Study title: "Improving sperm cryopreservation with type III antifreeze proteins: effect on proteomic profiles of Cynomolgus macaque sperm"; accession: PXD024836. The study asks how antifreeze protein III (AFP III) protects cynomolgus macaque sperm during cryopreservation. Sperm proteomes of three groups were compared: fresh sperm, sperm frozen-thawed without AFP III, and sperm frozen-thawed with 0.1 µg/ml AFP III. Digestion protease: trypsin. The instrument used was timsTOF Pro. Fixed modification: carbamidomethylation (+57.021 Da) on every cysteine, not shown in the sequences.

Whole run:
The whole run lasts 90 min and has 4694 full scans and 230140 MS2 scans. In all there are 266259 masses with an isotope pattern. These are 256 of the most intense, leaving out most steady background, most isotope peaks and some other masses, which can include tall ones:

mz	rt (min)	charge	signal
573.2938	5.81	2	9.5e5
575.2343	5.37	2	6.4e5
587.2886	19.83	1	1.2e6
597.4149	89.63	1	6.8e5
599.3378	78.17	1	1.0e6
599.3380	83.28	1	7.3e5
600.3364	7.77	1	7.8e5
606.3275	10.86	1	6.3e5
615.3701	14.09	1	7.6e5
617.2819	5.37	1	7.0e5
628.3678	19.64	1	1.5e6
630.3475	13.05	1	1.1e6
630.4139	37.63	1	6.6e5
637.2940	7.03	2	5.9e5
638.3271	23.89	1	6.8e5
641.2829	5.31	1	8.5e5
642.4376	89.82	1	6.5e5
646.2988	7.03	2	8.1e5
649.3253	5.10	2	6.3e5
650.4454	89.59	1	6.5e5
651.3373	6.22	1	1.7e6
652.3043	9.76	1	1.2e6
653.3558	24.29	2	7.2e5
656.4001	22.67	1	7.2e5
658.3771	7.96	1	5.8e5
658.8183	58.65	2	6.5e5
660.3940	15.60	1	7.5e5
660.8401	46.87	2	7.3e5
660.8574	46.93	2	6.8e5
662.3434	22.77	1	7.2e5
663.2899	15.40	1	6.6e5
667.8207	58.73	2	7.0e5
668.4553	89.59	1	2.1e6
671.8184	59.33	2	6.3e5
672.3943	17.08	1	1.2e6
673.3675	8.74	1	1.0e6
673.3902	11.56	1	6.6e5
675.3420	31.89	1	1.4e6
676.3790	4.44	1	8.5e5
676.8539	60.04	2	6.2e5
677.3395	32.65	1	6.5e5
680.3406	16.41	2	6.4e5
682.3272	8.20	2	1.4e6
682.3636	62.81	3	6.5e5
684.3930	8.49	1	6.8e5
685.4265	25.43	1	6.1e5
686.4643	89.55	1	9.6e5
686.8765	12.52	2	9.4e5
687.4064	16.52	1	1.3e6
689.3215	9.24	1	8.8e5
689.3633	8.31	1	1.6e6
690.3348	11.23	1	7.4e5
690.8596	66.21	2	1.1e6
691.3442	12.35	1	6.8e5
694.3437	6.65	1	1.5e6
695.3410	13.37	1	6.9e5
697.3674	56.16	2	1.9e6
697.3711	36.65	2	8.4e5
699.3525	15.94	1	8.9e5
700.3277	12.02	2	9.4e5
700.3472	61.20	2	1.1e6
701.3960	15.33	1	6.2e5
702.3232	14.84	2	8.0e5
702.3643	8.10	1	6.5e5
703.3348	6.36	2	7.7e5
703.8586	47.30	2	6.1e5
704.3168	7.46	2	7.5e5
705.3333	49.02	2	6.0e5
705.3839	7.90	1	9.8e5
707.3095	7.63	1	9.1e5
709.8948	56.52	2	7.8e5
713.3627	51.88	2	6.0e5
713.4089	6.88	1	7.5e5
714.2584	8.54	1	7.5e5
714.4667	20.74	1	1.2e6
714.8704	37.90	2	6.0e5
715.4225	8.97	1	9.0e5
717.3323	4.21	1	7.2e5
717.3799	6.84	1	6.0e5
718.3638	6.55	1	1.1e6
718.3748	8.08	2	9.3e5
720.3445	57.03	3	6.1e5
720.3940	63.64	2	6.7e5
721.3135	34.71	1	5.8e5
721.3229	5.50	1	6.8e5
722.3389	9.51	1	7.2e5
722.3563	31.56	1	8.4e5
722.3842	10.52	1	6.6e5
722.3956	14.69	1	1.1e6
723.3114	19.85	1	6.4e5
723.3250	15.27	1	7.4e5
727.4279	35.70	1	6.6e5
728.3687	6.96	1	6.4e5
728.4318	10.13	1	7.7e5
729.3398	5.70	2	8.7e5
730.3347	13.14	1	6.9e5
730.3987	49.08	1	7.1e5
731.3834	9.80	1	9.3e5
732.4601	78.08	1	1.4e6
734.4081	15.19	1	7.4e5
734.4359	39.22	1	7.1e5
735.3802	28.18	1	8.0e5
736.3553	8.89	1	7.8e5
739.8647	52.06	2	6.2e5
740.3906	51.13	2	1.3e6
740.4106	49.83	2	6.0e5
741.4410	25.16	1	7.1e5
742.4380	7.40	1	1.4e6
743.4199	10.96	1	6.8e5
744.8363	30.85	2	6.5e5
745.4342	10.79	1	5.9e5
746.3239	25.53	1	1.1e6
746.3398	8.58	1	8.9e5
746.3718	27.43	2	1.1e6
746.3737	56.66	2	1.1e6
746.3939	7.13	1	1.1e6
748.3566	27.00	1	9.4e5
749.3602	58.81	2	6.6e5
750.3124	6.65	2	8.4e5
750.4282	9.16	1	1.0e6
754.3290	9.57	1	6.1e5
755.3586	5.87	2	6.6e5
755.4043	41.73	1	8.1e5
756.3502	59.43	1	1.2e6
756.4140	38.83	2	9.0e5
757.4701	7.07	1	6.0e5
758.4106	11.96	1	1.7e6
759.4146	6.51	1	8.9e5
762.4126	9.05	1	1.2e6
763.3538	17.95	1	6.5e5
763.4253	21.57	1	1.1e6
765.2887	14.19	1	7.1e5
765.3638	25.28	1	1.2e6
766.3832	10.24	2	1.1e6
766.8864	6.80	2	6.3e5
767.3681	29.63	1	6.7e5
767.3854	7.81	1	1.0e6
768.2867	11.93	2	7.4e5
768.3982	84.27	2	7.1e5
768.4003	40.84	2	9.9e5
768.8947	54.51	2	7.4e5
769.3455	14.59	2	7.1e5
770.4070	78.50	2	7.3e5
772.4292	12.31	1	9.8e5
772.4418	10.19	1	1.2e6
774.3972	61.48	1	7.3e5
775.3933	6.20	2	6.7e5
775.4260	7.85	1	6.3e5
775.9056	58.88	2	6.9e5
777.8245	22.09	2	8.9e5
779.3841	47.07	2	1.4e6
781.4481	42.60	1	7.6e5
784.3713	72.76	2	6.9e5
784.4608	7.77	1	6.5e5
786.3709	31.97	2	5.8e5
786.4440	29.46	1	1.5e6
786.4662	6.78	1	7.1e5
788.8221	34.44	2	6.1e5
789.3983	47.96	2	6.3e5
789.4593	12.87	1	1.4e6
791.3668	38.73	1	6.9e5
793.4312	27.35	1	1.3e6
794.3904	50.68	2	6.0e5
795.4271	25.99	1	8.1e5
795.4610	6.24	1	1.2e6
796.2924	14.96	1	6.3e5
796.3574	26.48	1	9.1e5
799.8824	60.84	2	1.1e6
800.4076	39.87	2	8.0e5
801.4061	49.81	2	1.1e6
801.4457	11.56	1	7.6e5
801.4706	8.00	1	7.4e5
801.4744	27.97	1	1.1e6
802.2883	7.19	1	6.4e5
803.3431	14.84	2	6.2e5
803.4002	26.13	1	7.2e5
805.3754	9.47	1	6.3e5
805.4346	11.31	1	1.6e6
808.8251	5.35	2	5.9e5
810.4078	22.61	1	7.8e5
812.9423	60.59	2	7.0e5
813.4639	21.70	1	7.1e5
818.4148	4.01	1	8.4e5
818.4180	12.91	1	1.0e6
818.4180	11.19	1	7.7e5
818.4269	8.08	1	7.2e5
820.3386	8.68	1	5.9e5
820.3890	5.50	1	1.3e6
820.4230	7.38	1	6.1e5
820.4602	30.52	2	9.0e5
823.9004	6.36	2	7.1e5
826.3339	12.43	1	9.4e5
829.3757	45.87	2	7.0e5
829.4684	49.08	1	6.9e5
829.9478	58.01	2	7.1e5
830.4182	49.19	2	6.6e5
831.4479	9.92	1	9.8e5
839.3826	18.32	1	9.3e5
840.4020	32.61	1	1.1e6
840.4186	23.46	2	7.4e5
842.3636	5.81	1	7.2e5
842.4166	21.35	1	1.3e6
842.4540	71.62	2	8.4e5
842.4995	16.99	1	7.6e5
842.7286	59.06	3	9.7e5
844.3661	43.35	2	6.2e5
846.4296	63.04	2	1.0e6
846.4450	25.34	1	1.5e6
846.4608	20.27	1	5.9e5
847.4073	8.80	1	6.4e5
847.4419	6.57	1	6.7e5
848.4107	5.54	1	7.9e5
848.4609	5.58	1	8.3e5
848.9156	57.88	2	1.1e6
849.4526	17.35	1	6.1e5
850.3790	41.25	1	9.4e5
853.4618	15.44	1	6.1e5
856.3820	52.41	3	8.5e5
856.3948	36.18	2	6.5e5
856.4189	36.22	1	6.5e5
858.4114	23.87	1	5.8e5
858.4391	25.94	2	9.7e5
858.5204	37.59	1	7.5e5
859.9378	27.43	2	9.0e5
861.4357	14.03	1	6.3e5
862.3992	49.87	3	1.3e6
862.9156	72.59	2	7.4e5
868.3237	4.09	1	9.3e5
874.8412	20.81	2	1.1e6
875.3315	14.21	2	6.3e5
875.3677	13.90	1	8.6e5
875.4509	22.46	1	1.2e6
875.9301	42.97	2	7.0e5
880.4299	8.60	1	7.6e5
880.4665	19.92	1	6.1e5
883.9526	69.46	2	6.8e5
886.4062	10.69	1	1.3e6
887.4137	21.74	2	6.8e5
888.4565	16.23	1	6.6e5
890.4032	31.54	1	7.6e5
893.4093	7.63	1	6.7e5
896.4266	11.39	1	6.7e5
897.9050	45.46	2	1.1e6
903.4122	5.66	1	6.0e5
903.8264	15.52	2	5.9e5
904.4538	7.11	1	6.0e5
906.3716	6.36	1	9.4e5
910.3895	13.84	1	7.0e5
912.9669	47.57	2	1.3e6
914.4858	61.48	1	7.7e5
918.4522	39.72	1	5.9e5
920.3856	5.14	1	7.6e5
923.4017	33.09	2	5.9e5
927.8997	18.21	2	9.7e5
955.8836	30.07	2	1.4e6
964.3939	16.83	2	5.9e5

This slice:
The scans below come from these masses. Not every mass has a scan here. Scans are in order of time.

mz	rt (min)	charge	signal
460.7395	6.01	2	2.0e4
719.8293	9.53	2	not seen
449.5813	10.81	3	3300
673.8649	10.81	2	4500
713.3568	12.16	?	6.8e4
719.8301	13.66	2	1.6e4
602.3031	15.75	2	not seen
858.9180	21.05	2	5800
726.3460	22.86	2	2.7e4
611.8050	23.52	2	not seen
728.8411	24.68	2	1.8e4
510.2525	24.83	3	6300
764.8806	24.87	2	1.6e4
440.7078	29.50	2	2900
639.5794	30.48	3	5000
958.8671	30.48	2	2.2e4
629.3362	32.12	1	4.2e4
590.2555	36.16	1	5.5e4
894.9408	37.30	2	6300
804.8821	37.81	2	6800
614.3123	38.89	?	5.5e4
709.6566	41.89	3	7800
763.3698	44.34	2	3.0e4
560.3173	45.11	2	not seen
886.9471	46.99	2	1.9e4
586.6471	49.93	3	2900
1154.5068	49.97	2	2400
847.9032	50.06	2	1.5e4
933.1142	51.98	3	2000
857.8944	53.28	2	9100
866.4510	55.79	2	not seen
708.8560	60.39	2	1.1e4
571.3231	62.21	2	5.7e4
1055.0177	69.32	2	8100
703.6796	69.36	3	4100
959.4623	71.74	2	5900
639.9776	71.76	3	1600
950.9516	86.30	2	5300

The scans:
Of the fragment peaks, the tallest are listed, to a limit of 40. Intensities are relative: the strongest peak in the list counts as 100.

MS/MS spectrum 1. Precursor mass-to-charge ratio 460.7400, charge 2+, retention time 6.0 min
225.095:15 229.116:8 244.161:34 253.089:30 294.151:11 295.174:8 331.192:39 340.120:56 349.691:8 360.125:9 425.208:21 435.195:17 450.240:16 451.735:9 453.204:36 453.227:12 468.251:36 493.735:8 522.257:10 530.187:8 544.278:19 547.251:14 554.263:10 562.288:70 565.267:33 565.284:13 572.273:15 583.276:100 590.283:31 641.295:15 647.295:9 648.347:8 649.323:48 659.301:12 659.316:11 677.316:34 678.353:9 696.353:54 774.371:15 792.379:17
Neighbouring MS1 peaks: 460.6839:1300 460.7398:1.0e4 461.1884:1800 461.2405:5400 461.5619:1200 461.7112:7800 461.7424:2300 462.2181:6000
Fragment matches:
244.161: y_2
331.192: y_3
468.251: y_4
583.276: y_5
696.353: y_6
453.227: b_4
590.283: b_5
677.316: b_6
774.371: b_7
450.240: y_4-H2O
565.267: y_5-H2O
678.353: y_6-H2O
572.273: b_5-H2O
659.301: b_6-H2O
562.288: a_5
649.323: a_6
451.735: precursor-H2O++
225.095: int. HS
229.116: int. ID
253.089: int. DH
340.120: int. DHS
453.204: int. IDHS
Suggested sequence: E[Dehydrated]LIDHSPK
Probability: 0.85
Alternative assignments: something else, probability 0.15

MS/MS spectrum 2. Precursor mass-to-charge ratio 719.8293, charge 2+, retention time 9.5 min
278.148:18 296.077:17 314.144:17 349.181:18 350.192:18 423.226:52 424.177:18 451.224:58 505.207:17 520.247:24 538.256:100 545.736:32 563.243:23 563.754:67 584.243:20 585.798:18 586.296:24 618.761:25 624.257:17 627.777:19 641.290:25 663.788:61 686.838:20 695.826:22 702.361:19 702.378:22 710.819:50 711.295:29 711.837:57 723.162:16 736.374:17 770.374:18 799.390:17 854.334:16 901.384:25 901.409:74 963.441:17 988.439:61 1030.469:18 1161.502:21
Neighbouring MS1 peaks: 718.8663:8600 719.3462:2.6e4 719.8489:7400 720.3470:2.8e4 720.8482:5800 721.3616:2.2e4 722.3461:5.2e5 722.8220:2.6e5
Fragment matches:
278.148: y_2
349.181: y_3
641.290: y_5
901.409: y_7
988.439: y_8
563.243: y_9++
627.777: y_10++
451.224: b_4
538.256: b_5
545.736: b_9++
1161.502: b_10
624.257: y_5-NH3
618.761: y_10-H2O++
520.247: b_5-H2O
710.819: precursor-H2O++
Suggested sequence: LAEHSPYYEAMK
Probability: 0.99
Alternative assignments: n/a

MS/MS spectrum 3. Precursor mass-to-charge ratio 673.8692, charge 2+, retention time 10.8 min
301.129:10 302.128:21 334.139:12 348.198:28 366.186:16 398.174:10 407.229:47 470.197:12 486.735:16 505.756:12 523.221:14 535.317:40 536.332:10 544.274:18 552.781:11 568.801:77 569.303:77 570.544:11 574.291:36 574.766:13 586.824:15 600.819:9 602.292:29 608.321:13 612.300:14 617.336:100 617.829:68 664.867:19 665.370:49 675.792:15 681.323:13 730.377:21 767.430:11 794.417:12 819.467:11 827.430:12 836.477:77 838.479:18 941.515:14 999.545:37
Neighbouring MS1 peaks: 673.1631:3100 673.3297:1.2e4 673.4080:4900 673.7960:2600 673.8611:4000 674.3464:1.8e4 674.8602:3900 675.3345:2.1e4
Fragment matches:
407.229: y_3
535.317: y_4
836.477: y_7
999.545: y_8
568.801: y_9++
617.336: y_10++
348.198: b_3
612.300: b_5
600.819: b_10++
819.467: y_7-NH3
608.321: y_10-H2O++
681.323: b_6-H2O
794.417: b_7-H2O
664.867: precursor-H2O++
665.370: precursor-NH3++
301.129: int. HY
569.303: y_9++ iso1
Suggested sequence: IPHYTSLKPYK
Probability: 0.99
Alternative assignments: n/a

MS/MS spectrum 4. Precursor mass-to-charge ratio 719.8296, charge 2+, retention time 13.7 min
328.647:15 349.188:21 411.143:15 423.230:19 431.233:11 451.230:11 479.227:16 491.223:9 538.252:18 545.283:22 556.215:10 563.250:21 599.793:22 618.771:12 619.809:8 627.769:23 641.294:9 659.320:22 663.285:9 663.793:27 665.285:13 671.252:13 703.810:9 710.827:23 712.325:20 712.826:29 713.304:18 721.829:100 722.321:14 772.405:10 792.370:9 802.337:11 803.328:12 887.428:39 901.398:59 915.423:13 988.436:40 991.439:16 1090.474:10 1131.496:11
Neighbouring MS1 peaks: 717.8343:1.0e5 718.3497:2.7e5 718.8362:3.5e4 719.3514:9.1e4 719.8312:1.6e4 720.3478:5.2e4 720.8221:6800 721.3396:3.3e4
Same precursor as scan 2, but 4 min later. The peaks in common include scan 2's b_4, b_5, y_3, y_5, y_7, y_8, y_9++ and y_10++.
Fragment matches:
349.188: y_3
641.294: y_5
901.398: y_7
988.436: y_8
563.250: y_9++
627.769: y_10++
663.285: y_11++
451.230: b_4
538.252: b_5
1090.474: b_9
618.771: y_10-H2O++
423.230: a_4
710.827: precursor-H2O++
Suggested sequence: LAEHSPYYEAMK
Probability: 0.99
Alternative assignments: n/a

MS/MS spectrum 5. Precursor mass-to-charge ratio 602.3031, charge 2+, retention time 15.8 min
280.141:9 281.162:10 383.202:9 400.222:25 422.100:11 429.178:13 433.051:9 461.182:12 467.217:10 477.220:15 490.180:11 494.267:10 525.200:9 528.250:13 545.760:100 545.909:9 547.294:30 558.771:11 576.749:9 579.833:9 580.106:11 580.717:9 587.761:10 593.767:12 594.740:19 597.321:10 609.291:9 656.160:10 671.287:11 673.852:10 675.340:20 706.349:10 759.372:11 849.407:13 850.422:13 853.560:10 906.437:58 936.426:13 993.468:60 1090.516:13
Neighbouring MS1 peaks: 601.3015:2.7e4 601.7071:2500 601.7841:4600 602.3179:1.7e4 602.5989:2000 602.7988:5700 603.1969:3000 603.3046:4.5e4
Fragment matches:
400.222: y_3
547.294: y_4
675.340: y_5
849.407: y_7
906.437: y_8
993.468: y_9
1090.516: y_10
545.760: y_10++
383.202: y_3-NH3
Suggested sequence: LPSGSSQFPQR
Probability: 0.99
Alternative assignments: n/a

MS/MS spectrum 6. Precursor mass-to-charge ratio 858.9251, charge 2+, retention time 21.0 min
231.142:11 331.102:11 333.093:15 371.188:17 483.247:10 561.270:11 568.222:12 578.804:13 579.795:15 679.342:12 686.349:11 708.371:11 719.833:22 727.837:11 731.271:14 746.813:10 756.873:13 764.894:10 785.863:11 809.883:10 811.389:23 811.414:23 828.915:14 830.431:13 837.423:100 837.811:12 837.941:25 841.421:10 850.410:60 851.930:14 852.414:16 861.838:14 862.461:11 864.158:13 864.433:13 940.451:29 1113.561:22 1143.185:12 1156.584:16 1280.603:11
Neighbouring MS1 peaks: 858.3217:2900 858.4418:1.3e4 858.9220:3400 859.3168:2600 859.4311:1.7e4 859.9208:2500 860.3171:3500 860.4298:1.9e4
Fragment matches:
1156.584: y_10
578.804: y_10++
764.894: y_13++
561.270: b_5
811.414: b_7
940.451: b_8
331.102: b_3-H2O
1280.603: b_12-H2O
850.410: precursor-NH3++
Suggested sequence: STCLVHIEGDSVK[Carbamyl]TK
Probability: 0.25
Alternative assignments: STCLVHIEGDSVKTK[Carbamyl], probability 0.15; something else, probability 0.60

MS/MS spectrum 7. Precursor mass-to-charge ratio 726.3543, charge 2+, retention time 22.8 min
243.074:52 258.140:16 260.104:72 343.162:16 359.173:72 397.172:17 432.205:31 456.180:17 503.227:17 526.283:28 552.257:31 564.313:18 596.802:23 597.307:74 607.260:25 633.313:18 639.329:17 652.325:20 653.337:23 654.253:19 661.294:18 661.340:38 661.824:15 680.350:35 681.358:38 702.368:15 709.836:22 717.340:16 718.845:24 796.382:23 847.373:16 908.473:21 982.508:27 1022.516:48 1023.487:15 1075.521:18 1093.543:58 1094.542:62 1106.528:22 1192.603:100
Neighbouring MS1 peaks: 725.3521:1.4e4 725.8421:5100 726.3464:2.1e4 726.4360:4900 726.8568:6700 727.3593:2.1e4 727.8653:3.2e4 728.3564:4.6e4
Fragment matches:
552.257: y_4
680.350: y_5
908.473: y_7
1022.516: y_8
1093.543: y_9
1192.603: y_10
596.802: y_10++
260.104: b_2
359.173: b_3
258.140: y_2-H2O
1075.521: y_9-H2O
652.325: y_11-NH3++
243.074: b_2-NH3
639.329: b_6-H2O
717.340: precursor-H2O++
1094.542: y_9 iso1
Suggested sequence: MQVANIDKFEEK
Probability: 0.99
Alternative assignments: n/a

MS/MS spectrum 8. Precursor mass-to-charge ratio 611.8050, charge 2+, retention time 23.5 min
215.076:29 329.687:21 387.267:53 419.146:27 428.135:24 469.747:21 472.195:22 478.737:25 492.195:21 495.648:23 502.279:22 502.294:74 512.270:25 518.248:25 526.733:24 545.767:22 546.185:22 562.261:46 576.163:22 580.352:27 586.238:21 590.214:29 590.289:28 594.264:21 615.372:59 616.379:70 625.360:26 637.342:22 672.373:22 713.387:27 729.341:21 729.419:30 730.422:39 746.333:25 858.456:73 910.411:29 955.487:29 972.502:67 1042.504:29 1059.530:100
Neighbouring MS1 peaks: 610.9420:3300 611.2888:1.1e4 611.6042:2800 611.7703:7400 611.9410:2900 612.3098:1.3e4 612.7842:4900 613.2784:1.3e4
Fragment matches:
387.267: y_3
502.294: y_4
615.372: y_5
729.419: y_6
858.456: y_7
972.502: y_8
1059.530: y_9
955.487: y_8-NH3
1042.504: y_9-NH3
590.214: b_5-H2O
472.195: int. ENLD
Suggested sequence: YSNENLDLVR
Probability: 0.99
Alternative assignments: n/a

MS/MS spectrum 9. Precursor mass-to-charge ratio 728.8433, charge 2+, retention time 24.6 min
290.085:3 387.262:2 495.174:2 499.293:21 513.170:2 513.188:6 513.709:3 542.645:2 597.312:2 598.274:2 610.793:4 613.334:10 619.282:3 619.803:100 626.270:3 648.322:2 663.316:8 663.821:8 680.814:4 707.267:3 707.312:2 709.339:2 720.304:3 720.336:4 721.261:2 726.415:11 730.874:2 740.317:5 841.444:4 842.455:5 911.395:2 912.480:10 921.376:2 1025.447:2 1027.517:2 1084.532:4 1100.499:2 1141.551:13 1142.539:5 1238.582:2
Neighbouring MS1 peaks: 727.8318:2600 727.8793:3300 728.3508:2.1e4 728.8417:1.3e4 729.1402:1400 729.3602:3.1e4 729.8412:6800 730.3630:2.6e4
Fragment matches:
499.293: y_5
613.334: y_6
726.415: y_7
841.444: y_8
912.480: y_9
1027.517: y_10
1084.532: y_11
1141.551: y_12
1238.582: y_13
619.803: y_13++
663.316: y_14++
610.793: y_13-H2O++
720.336: precursor-NH3++
513.188: int. PGGDAD
663.821: y_14++ iso1
Suggested sequence: MSPGGDADLNPGIGR
Probability: 0.99
Alternative assignments: n/a

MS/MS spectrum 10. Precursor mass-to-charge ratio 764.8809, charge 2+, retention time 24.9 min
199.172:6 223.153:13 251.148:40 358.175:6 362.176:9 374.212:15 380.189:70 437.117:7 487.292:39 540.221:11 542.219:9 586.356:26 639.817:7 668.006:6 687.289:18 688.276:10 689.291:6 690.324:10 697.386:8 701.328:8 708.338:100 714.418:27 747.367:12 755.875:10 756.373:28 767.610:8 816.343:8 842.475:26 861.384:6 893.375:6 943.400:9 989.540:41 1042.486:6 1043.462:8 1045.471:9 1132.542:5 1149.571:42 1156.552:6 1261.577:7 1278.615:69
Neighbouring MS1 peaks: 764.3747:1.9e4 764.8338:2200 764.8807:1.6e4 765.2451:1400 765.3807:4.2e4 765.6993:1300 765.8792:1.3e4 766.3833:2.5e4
Fragment matches:
374.212: y_3
487.292: y_4
586.356: y_5
714.418: y_6
842.475: y_7
989.540: y_8
1149.571: y_9
1278.615: y_10
639.817: y_10++
708.338: y_11++
251.148: b_2
380.189: b_3
540.221: b_4
687.289: b_5
943.400: b_7
697.386: y_6-NH3
1132.542: y_9-NH3
1261.577: y_10-NH3
362.176: b_3-H2O
223.153: a_2
755.875: precursor-H2O++
756.373: precursor-NH3++
Suggested sequence: IHECFQQVLQAR
Probability: 0.99
Alternative assignments: n/a

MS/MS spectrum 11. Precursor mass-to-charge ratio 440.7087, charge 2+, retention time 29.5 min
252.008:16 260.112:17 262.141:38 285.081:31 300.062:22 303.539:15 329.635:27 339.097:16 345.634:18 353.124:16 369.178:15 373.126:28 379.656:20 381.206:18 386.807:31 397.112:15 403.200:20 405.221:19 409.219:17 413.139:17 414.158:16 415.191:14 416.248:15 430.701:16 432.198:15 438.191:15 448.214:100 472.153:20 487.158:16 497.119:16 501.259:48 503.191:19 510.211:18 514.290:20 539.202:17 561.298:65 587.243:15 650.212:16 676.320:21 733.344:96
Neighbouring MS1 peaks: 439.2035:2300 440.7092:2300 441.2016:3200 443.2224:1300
Fragment matches:
262.141: y_2
448.214: y_3
561.298: y_4
676.320: y_5
733.344: y_6
415.191: b_4-H2O
432.198: precursor-NH3++
Suggested sequence: FGDIWDK
Probability: 0.99
Alternative assignments: n/a

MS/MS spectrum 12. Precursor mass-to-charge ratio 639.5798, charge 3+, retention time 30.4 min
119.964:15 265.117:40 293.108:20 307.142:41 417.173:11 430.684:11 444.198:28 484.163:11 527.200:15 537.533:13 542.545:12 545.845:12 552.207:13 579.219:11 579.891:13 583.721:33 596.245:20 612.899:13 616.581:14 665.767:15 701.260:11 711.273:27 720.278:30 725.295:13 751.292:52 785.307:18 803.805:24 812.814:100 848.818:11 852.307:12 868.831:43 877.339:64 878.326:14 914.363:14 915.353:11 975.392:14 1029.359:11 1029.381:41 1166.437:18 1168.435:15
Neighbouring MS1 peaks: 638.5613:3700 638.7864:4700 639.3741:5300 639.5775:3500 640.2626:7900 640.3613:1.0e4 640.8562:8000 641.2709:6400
Fragment matches:
307.142: y_2
444.198: y_3
914.363: y_6
1029.381: y_7
720.278: y_10++
812.814: y_12++
877.339: y_13++
293.108: b_2
751.292: b_6
1166.437: b_9
583.721: b_9++
711.273: y_10-H2O++
803.805: y_12-H2O++
868.831: y_13-NH3++
265.117: a_2
Suggested sequence: YEGQSWHDYCFHCK
Probability: 0.99
Alternative assignments: n/a

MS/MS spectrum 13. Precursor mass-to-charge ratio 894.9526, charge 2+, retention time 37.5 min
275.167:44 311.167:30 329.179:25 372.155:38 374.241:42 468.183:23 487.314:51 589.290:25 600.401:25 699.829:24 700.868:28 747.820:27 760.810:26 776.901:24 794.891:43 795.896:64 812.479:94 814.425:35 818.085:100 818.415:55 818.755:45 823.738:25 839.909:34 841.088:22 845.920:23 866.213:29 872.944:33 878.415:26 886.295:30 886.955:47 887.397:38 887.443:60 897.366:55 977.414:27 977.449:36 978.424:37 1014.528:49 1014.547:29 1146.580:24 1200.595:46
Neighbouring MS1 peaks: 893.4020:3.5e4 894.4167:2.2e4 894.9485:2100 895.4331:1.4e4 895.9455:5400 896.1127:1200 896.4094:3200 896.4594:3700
Fragment matches:
275.167: y_2
374.241: y_3
487.314: y_4
600.401: y_5
812.479: y_7
1014.547: y_9
1200.595: y_11
794.891: y_14++
329.179: b_3
589.290: b_5
977.414: b_9
311.167: b_3-H2O
Suggested sequence: LSQLM[Oxidation]GESDPDLLVQK
Probability: 0.99
Alternative assignments: n/a

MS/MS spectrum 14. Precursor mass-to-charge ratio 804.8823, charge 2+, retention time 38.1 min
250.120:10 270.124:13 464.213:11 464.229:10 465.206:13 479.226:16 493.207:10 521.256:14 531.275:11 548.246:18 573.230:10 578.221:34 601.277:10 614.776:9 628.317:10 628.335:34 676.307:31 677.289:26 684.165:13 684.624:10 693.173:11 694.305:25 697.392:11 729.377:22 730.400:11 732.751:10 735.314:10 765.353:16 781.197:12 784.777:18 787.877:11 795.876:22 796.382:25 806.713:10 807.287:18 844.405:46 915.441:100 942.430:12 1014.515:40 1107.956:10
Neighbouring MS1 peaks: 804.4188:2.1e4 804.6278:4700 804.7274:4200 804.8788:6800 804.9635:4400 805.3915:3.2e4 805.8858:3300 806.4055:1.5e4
Fragment matches:
531.275: y_4
628.335: y_5
729.377: y_6
844.405: y_7
915.441: y_8
1014.515: y_9
464.213: b_4
694.305: b_6
765.353: b_7
578.221: b_5-NH3
676.307: b_6-H2O
677.289: b_6-NH3
795.876: precursor-H2O++
479.226: int. FTMV
796.382: precursor-H2O++ iso1
Suggested sequence: QSFTMVADTPENLR
Probability: 0.90
Alternative assignments: n/a

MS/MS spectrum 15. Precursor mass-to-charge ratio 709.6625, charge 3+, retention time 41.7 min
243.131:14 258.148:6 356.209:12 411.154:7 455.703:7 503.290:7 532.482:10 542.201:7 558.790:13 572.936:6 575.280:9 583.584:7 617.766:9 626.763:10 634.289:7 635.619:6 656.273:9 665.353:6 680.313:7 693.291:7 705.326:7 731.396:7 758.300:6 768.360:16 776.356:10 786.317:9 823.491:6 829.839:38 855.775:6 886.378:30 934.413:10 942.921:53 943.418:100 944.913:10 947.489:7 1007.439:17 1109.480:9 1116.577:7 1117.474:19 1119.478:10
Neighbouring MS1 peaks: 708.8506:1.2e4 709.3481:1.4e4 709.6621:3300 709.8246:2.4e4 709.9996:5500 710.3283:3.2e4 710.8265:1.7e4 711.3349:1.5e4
Fragment matches:
776.356: y_6
1117.474: y_9
693.291: y_11++
786.317: y_13++
829.839: y_14++
886.378: y_15++
942.921: y_16++
1007.439: y_17++
243.131: b_2
356.209: b_3
934.413: y_16-NH3++
411.154: int. SGEH
943.418: y_16++ iso1
Suggested sequence: LELLSGEHMPEDEEELEK
Probability: 0.90
Alternative assignments: n/a

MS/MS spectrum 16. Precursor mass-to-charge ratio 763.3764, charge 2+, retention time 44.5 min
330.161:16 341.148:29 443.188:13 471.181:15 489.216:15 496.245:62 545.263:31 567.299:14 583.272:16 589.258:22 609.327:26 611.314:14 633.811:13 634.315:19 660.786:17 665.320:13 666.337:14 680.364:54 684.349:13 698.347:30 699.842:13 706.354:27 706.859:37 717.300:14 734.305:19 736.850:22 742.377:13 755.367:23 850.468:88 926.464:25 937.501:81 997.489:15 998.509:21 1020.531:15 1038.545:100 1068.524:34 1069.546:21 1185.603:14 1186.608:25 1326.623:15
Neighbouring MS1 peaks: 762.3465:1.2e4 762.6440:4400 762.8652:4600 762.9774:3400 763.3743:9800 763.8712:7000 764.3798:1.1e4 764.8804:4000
Fragment matches:
496.245: y_4
609.327: y_5
680.364: y_6
850.468: y_8
937.501: y_9
1038.545: y_10
1185.603: y_11
706.354: y_13++
589.258: b_5
1020.531: y_10-H2O
471.181: b_4-NH3
706.859: y_13++ iso1
Suggested sequence: NPEFTSGLAIASYR
Probability: 0.99
Alternative assignments: n/a
Likely interfering peptide: TVEEAADLSLGYMK (2+), giving b_3 330.161, y_5 611.314, y_6 698.347, y_9 997.489, y_10 1068.524

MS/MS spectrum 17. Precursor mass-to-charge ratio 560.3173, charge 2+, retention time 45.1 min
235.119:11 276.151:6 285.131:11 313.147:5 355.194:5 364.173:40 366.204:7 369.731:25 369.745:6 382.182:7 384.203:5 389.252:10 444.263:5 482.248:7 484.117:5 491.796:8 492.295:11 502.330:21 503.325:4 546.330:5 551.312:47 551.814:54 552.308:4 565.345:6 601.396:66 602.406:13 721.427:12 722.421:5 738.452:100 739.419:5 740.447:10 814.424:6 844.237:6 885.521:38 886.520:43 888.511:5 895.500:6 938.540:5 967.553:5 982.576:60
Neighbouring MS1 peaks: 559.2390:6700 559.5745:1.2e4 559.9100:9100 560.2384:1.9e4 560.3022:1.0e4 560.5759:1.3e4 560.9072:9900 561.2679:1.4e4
Fragment matches:
389.252: y_3
502.330: y_4
601.396: y_5
738.452: y_6
369.731: y_6++
885.521: y_7
982.576: y_8
491.796: y_8++
235.119: b_2
382.182: b_3
366.204: b_6++
721.427: y_6-NH3
364.173: b_3-H2O
814.424: b_7-H2O
551.312: precursor-H2O++
551.814: precursor-NH3++
285.131: int. FH
886.520: y_7 iso1
Suggested sequence: HPFHVITLR
Probability: 0.99
Alternative assignments: n/a

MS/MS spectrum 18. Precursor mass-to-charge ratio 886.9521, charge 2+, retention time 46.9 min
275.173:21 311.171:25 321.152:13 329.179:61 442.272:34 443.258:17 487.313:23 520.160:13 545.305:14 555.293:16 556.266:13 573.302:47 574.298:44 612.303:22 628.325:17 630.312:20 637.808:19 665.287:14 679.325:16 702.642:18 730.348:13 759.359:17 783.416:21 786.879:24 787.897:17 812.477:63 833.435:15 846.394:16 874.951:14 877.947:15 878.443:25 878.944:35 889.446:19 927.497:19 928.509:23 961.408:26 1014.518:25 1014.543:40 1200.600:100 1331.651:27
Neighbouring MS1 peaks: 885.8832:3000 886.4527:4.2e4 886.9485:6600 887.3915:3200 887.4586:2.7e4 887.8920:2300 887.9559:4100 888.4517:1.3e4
Against scan 13, the neutral mass is about 16.00 Da lighter. Shared peaks include scan 13's b_3, y_2, y_4, y_7, y_9 and y_11. Moved by the same mass, divided by the ion's charge: scan 13's b_5 to 573.302, b_9 to 961.408, y_14++ to 786.879.
Fragment matches:
275.173: y_2
487.313: y_4
812.477: y_7
927.497: y_8
1014.543: y_9
1200.600: y_11
1331.651: y_12
786.879: y_14++
329.179: b_3
442.272: b_4
573.302: b_5
630.312: b_6
759.359: b_7
846.394: b_8
961.408: b_9
311.171: b_3-H2O
555.293: b_5-H2O
556.266: b_5-NH3
612.303: b_6-H2O
545.305: a_5
877.947: precursor-H2O++
878.443: precursor-NH3++
878.944: precursor-NH3++ iso1
Suggested sequence: LSQLMGESDPDLLVQK
Probability: 0.90
Alternative assignments: n/a

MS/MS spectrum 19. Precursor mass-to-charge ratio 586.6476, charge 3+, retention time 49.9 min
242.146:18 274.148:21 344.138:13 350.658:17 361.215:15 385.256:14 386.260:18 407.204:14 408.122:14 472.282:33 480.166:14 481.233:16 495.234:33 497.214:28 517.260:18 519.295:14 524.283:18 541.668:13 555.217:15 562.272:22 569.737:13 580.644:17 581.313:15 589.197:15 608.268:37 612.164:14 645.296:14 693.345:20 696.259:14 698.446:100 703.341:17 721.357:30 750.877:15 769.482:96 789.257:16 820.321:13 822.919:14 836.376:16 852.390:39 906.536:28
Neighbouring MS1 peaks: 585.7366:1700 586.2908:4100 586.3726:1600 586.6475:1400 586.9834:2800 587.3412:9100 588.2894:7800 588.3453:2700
Fragment matches:
385.256: y_3
472.282: y_4
698.446: y_6
769.482: y_7
906.536: y_8
519.295: y_9++
822.919: y_14++
242.146: b_2
608.268: b_5
721.357: b_6
852.390: b_7
495.234: b_8++
703.341: b_6-H2O
580.644: precursor-H2O+++
497.214: int. HDIM
Suggested sequence: IQNHDIMHAIISPLR
Probability: 0.99
Alternative assignments: n/a

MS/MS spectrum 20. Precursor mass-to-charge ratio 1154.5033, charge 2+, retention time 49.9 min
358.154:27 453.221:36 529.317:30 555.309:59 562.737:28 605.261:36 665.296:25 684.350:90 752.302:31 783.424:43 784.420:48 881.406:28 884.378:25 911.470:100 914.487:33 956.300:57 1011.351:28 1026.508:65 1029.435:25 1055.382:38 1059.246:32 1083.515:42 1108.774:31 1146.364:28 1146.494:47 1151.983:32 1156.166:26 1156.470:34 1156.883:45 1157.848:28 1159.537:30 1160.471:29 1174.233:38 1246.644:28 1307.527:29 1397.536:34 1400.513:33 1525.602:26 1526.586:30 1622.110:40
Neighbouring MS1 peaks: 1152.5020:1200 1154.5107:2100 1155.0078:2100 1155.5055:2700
Fragment matches:
453.221: y_3
884.378: y_7
1397.536: y_12
1525.602: y_13
555.309: b_6
684.350: b_7
783.424: b_8
911.470: b_9
1026.508: b_10
1083.515: b_11
752.302: y_6-H2O
Suggested sequence: ALAAEVEVQDGPDENGEMFMR
Probability: 0.90
Alternative assignments: n/a

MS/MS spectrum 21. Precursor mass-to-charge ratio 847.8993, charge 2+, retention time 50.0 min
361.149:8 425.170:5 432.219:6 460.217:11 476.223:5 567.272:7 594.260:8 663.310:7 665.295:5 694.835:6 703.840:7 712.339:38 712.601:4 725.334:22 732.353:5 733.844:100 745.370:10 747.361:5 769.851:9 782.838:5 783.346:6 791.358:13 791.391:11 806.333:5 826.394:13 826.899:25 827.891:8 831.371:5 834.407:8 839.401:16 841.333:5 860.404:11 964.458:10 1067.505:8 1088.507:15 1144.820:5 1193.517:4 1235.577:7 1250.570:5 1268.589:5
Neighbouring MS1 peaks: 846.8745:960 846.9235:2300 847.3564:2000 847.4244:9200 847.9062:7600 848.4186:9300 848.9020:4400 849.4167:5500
Fragment matches:
663.310: y_5
834.407: y_6
1268.589: y_10
733.844: y_12++
791.358: y_13++
732.353: b_7
1250.570: y_10-H2O
725.334: y_12-NH3++
782.838: y_13-NH3++
567.272: b_6-H2O
783.346: y_13-NH3++ iso1
Suggested sequence: LDPTGTFEK[Carbamyl]EMIDR
Probability: 0.40
Alternative assignments: something else, probability 0.60

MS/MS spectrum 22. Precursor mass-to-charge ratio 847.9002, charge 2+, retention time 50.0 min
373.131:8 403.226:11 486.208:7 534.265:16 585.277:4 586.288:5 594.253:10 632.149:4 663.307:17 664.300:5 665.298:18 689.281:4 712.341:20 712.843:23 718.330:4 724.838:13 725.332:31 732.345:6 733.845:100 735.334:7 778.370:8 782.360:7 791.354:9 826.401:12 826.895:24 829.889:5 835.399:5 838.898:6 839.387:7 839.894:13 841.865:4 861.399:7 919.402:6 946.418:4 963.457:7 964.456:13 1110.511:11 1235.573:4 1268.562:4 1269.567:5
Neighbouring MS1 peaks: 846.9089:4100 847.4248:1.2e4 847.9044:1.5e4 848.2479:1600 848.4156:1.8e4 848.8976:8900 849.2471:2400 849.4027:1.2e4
Fragment matches:
403.226: y_3
534.265: y_4
663.307: y_5
963.457: y_7
1110.511: y_8
1268.562: y_10
733.845: y_12++
791.354: y_13++
585.277: b_6
732.345: b_7
861.399: b_8
946.418: y_7-NH3
724.838: y_12-H2O++
725.332: y_12-NH3++
782.360: y_13-H2O++
838.898: precursor-H2O++
839.387: precursor-NH3++
839.894: precursor-NH3++ iso1
1269.567: y_10 iso1
Suggested sequence: LDPTGTFEK[Carbamyl]EMIDR
Probability: 0.90
Alternative assignments: n/a

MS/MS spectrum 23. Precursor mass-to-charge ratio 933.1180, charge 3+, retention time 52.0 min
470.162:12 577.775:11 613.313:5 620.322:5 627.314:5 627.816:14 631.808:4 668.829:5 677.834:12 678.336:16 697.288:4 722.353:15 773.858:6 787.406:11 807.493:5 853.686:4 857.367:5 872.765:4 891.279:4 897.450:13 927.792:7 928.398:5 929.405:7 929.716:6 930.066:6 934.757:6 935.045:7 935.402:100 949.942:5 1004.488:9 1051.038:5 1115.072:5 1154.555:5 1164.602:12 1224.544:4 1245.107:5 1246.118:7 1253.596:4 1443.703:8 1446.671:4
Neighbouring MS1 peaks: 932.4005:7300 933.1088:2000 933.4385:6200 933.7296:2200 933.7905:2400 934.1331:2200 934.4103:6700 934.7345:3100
Fragment matches:
470.162: y_3
697.288: y_5
1004.488: y_8
1443.703: y_12
722.353: y_12++
1154.555: b_11
577.775: b_11++
627.314: b_12++
677.834: b_13++
897.450: b_17++
1051.038: b_20++
1115.072: b_21++
1164.602: b_22++
668.829: b_13-H2O++
678.336: b_13++ iso1
Suggested sequence: DEMGRPILNAGVTPEGRPPLQVCQY
Probability: 0.90
Alternative assignments: n/a

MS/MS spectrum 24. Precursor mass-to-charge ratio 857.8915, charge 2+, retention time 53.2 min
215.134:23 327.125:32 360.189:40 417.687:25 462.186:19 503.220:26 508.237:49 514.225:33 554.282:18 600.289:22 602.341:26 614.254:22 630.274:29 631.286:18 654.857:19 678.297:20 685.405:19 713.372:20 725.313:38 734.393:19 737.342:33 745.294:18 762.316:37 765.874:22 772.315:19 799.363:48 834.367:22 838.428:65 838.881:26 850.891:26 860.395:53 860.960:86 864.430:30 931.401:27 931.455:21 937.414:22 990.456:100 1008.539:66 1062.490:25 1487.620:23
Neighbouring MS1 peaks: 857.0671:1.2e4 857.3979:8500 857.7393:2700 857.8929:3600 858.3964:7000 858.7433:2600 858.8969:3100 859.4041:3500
Fragment matches:
360.189: y_3
990.456: y_8
Suggested sequence: VMDPNPAPNQYQMPL
Probability: 0.50
Alternative assignments: something else, probability 0.50

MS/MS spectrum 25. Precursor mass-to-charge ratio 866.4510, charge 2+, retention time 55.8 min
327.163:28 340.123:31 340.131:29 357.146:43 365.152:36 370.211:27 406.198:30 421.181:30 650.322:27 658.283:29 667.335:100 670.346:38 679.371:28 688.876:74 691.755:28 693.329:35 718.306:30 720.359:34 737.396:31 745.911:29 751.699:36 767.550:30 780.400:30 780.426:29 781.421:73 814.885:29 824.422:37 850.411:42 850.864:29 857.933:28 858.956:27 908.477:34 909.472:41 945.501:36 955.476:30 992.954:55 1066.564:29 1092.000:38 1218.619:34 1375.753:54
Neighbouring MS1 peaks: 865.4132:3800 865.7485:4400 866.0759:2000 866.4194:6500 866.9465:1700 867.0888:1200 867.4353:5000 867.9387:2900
Fragment matches:
667.335: y_6
780.426: y_7
908.477: y_8
1375.753: y_13
357.146: b_3
824.422: b_8
679.371: y_13-H2O++
340.123: b_3-NH3
693.329: b_7-H2O
857.933: precursor-NH3++
Suggested sequence: NQNPGSLLQLPHTEAL
Probability: 0.80
Alternative assignments: something else, probability 0.20

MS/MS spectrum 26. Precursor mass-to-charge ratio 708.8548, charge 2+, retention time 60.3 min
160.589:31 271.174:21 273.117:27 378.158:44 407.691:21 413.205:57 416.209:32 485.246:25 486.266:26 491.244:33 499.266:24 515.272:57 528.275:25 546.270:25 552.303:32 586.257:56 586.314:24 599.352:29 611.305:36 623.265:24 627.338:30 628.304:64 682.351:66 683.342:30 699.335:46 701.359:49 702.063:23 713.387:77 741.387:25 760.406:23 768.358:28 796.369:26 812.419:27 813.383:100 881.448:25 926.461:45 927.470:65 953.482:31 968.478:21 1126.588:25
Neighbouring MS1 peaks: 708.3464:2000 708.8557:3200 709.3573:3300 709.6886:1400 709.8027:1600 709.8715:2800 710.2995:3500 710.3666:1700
Fragment matches:
378.158: y_4
491.244: y_5
413.205: b_4
611.305: b_6
682.351: b_7
813.383: b_8
926.461: b_9
1126.588: b_11
273.117: y_3-H2O
586.314: y_6-H2O
796.369: b_8-NH3
271.174: a_3
Suggested sequence: NIANPTAMLLSASN
Probability: 0.90
Alternative assignments: n/a

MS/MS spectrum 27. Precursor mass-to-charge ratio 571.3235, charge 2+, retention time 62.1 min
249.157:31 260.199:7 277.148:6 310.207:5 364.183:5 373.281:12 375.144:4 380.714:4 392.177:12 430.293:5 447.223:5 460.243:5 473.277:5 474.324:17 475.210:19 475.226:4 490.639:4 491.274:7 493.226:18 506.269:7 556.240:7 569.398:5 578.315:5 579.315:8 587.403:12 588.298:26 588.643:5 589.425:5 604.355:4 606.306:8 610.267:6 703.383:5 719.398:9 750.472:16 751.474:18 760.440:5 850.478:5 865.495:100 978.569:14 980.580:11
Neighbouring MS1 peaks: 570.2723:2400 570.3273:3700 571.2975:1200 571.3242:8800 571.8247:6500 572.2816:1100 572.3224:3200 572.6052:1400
Fragment matches:
260.199: y_2
373.281: y_3
474.324: y_4
587.403: y_5
750.472: y_6
865.495: y_7
978.569: y_8
277.148: b_2
392.177: b_3
569.398: y_5-H2O
249.157: a_2
364.183: a_3
493.226: int. DYLT
Suggested sequence: YIDYLTLLK
Probability: 0.99
Alternative assignments: n/a

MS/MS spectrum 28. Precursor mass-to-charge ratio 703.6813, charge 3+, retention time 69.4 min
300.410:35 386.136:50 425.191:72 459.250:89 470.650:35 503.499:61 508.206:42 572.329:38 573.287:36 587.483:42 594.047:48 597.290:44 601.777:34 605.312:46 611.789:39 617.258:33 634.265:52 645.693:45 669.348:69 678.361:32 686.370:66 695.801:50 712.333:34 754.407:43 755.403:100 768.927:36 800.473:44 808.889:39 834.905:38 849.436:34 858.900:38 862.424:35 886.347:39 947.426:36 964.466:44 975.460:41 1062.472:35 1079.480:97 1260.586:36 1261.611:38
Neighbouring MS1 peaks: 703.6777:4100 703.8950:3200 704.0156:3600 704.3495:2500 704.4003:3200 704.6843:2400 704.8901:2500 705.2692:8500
Fragment matches:
459.250: y_4
572.329: y_5
686.370: y_6
849.436: y_7
964.466: y_8
1079.480: y_9
754.407: b_7
1260.586: b_11
669.348: y_6-NH3
947.426: y_8-NH3
1062.472: y_9-NH3
Suggested sequence: IANVLQDYLDDYNLTNPK
Probability: 0.90
Alternative assignments: n/a

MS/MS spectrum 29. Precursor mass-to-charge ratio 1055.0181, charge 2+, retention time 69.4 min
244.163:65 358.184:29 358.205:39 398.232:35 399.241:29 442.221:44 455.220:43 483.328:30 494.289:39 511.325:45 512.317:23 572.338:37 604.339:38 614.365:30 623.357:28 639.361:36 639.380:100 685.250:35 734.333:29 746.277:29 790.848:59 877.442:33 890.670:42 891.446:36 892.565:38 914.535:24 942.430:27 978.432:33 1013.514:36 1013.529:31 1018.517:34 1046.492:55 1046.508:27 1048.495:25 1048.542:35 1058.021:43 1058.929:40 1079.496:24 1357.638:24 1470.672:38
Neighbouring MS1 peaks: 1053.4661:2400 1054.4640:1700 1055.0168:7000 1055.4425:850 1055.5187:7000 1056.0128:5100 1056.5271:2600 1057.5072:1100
Fragment matches:
244.163: y_2
358.205: y_3
572.338: y_5
1079.496: y_9
1470.672: y_12
511.325: b_5
639.380: b_6
442.221: y_4-NH3
494.289: b_5-NH3
1013.529: b_9-NH3
483.328: a_5
1046.508: precursor-NH3++
Suggested sequence: IANVLQDYLDDYNLTNPK
Probability: 0.90
Alternative assignments: n/a

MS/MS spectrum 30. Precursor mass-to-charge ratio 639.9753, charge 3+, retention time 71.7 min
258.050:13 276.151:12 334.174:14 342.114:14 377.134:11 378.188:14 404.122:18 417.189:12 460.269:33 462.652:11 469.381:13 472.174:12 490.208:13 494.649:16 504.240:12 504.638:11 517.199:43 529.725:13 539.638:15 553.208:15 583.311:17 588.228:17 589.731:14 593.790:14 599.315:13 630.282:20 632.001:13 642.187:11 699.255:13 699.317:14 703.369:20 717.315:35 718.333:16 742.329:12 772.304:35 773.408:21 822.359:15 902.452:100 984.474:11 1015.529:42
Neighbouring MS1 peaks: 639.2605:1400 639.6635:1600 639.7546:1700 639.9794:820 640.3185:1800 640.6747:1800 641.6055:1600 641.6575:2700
Fragment matches:
276.151: y_2
460.269: y_4
773.408: y_7
902.452: y_8
1015.529: y_9
404.122: b_3
517.199: b_4
630.282: b_5
717.315: b_6
258.050: b_2-NH3
699.317: b_6-H2O
Suggested sequence: CNELLSWLEANQLAEK
Probability: 0.99
Alternative assignments: n/a

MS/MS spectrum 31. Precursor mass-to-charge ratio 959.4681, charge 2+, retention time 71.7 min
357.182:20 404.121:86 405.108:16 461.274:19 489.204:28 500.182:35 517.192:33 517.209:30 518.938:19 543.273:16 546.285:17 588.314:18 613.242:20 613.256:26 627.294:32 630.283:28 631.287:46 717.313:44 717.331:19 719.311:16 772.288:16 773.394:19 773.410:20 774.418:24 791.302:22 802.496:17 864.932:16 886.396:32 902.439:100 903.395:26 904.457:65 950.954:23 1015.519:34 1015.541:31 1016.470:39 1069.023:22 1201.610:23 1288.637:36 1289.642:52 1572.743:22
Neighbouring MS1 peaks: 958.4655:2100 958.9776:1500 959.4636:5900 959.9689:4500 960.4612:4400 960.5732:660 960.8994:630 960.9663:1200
The same neutral mass as scan 30, at another charge and at about the same time. Shared peaks include scan 30's b_3, b_4, b_5, b_6, y_7, y_8 and y_9.
Fragment matches:
773.410: y_7
902.439: y_8
1015.541: y_9
1201.610: y_10
1288.637: y_11
404.121: b_3
517.209: b_4
630.283: b_5
717.331: b_6
903.395: b_7
1016.470: b_8
500.182: b_4-NH3
613.256: b_5-NH3
950.954: precursor-NH3++
1289.642: y_11 iso1
Suggested sequence: CNELLSWLEANQLAEK
Probability: 0.90
Alternative assignments: n/a

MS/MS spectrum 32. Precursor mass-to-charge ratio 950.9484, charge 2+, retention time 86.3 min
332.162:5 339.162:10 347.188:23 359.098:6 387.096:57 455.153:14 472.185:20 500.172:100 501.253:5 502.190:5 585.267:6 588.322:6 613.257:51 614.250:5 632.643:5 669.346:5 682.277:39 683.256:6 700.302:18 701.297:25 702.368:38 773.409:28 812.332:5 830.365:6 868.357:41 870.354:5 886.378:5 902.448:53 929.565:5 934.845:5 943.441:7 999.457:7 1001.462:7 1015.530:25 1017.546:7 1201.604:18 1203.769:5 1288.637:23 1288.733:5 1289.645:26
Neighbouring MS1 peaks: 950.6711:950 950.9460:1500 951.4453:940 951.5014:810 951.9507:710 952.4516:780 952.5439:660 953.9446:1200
Relative to scan 30, this peptide measures about 17.02 Da lighter. Shared peaks include scan 30's y_7, y_8 and y_9. Shifted by that mass: scan 30's b_3 to 387.096, b_4 to 500.172, b_5 to 613.257.
Fragment matches:
347.188: y_3
588.322: y_5
702.368: y_6
773.409: y_7
902.448: y_8
1015.530: y_9
1201.604: y_10
1288.637: y_11
387.096: b_3
500.172: b_4
613.257: b_5
886.378: b_7
999.457: b_8
682.277: b_6-H2O
683.256: b_6-NH3
868.357: b_7-H2O
359.098: a_3
585.267: a_5
1289.645: y_11 iso1
Suggested sequence: CN[Ammonia-loss]ELLSWLEANQLAEK
Probability: 0.75
Alternative assignments: something else, probability 0.25

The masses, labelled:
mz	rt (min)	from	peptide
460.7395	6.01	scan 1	E[Dehydrated]LIDHSPK
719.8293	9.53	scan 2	LAEHSPYYEAMK
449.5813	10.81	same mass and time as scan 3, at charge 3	IPHYTSLKPYK
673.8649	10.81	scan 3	IPHYTSLKPYK
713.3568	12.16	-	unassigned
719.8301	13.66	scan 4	LAEHSPYYEAMK
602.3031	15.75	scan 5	LPSGSSQFPQR
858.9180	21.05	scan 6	STCLVHIEGDSVK[Carbamyl]TK (only a guess)
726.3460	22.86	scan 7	MQVANIDKFEEK
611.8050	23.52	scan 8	YSNENLDLVR
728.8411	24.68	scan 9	MSPGGDADLNPGIGR
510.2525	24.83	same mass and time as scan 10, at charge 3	IHECFQQVLQAR
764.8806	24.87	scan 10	IHECFQQVLQAR
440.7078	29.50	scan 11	FGDIWDK
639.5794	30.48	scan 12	YEGQSWHDYCFHCK
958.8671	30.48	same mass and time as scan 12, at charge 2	YEGQSWHDYCFHCK
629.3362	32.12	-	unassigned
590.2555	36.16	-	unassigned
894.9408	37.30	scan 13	LSQLM[Oxidation]GESDPDLLVQK
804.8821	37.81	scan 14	QSFTMVADTPENLR
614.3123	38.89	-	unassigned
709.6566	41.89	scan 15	LELLSGEHMPEDEEELEK
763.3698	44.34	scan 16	NPEFTSGLAIASYR
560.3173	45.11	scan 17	HPFHVITLR
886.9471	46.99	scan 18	LSQLMGESDPDLLVQK
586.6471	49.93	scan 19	IQNHDIMHAIISPLR
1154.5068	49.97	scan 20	ALAAEVEVQDGPDENGEMFMR
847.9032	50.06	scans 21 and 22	LDPTGTFEK[Carbamyl]EMIDR
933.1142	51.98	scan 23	DEMGRPILNAGVTPEGRPPLQVCQY
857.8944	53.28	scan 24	VMDPNPAPNQYQMPL (uncertain)
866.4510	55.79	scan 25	NQNPGSLLQLPHTEAL (uncertain)
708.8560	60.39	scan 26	NIANPTAMLLSASN
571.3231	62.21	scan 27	YIDYLTLLK
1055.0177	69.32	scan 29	IANVLQDYLDDYNLTNPK
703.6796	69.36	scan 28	IANVLQDYLDDYNLTNPK
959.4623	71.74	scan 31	CNELLSWLEANQLAEK
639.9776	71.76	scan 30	CNELLSWLEANQLAEK
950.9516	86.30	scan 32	CN[Ammonia-loss]ELLSWLEANQLAEK (uncertain)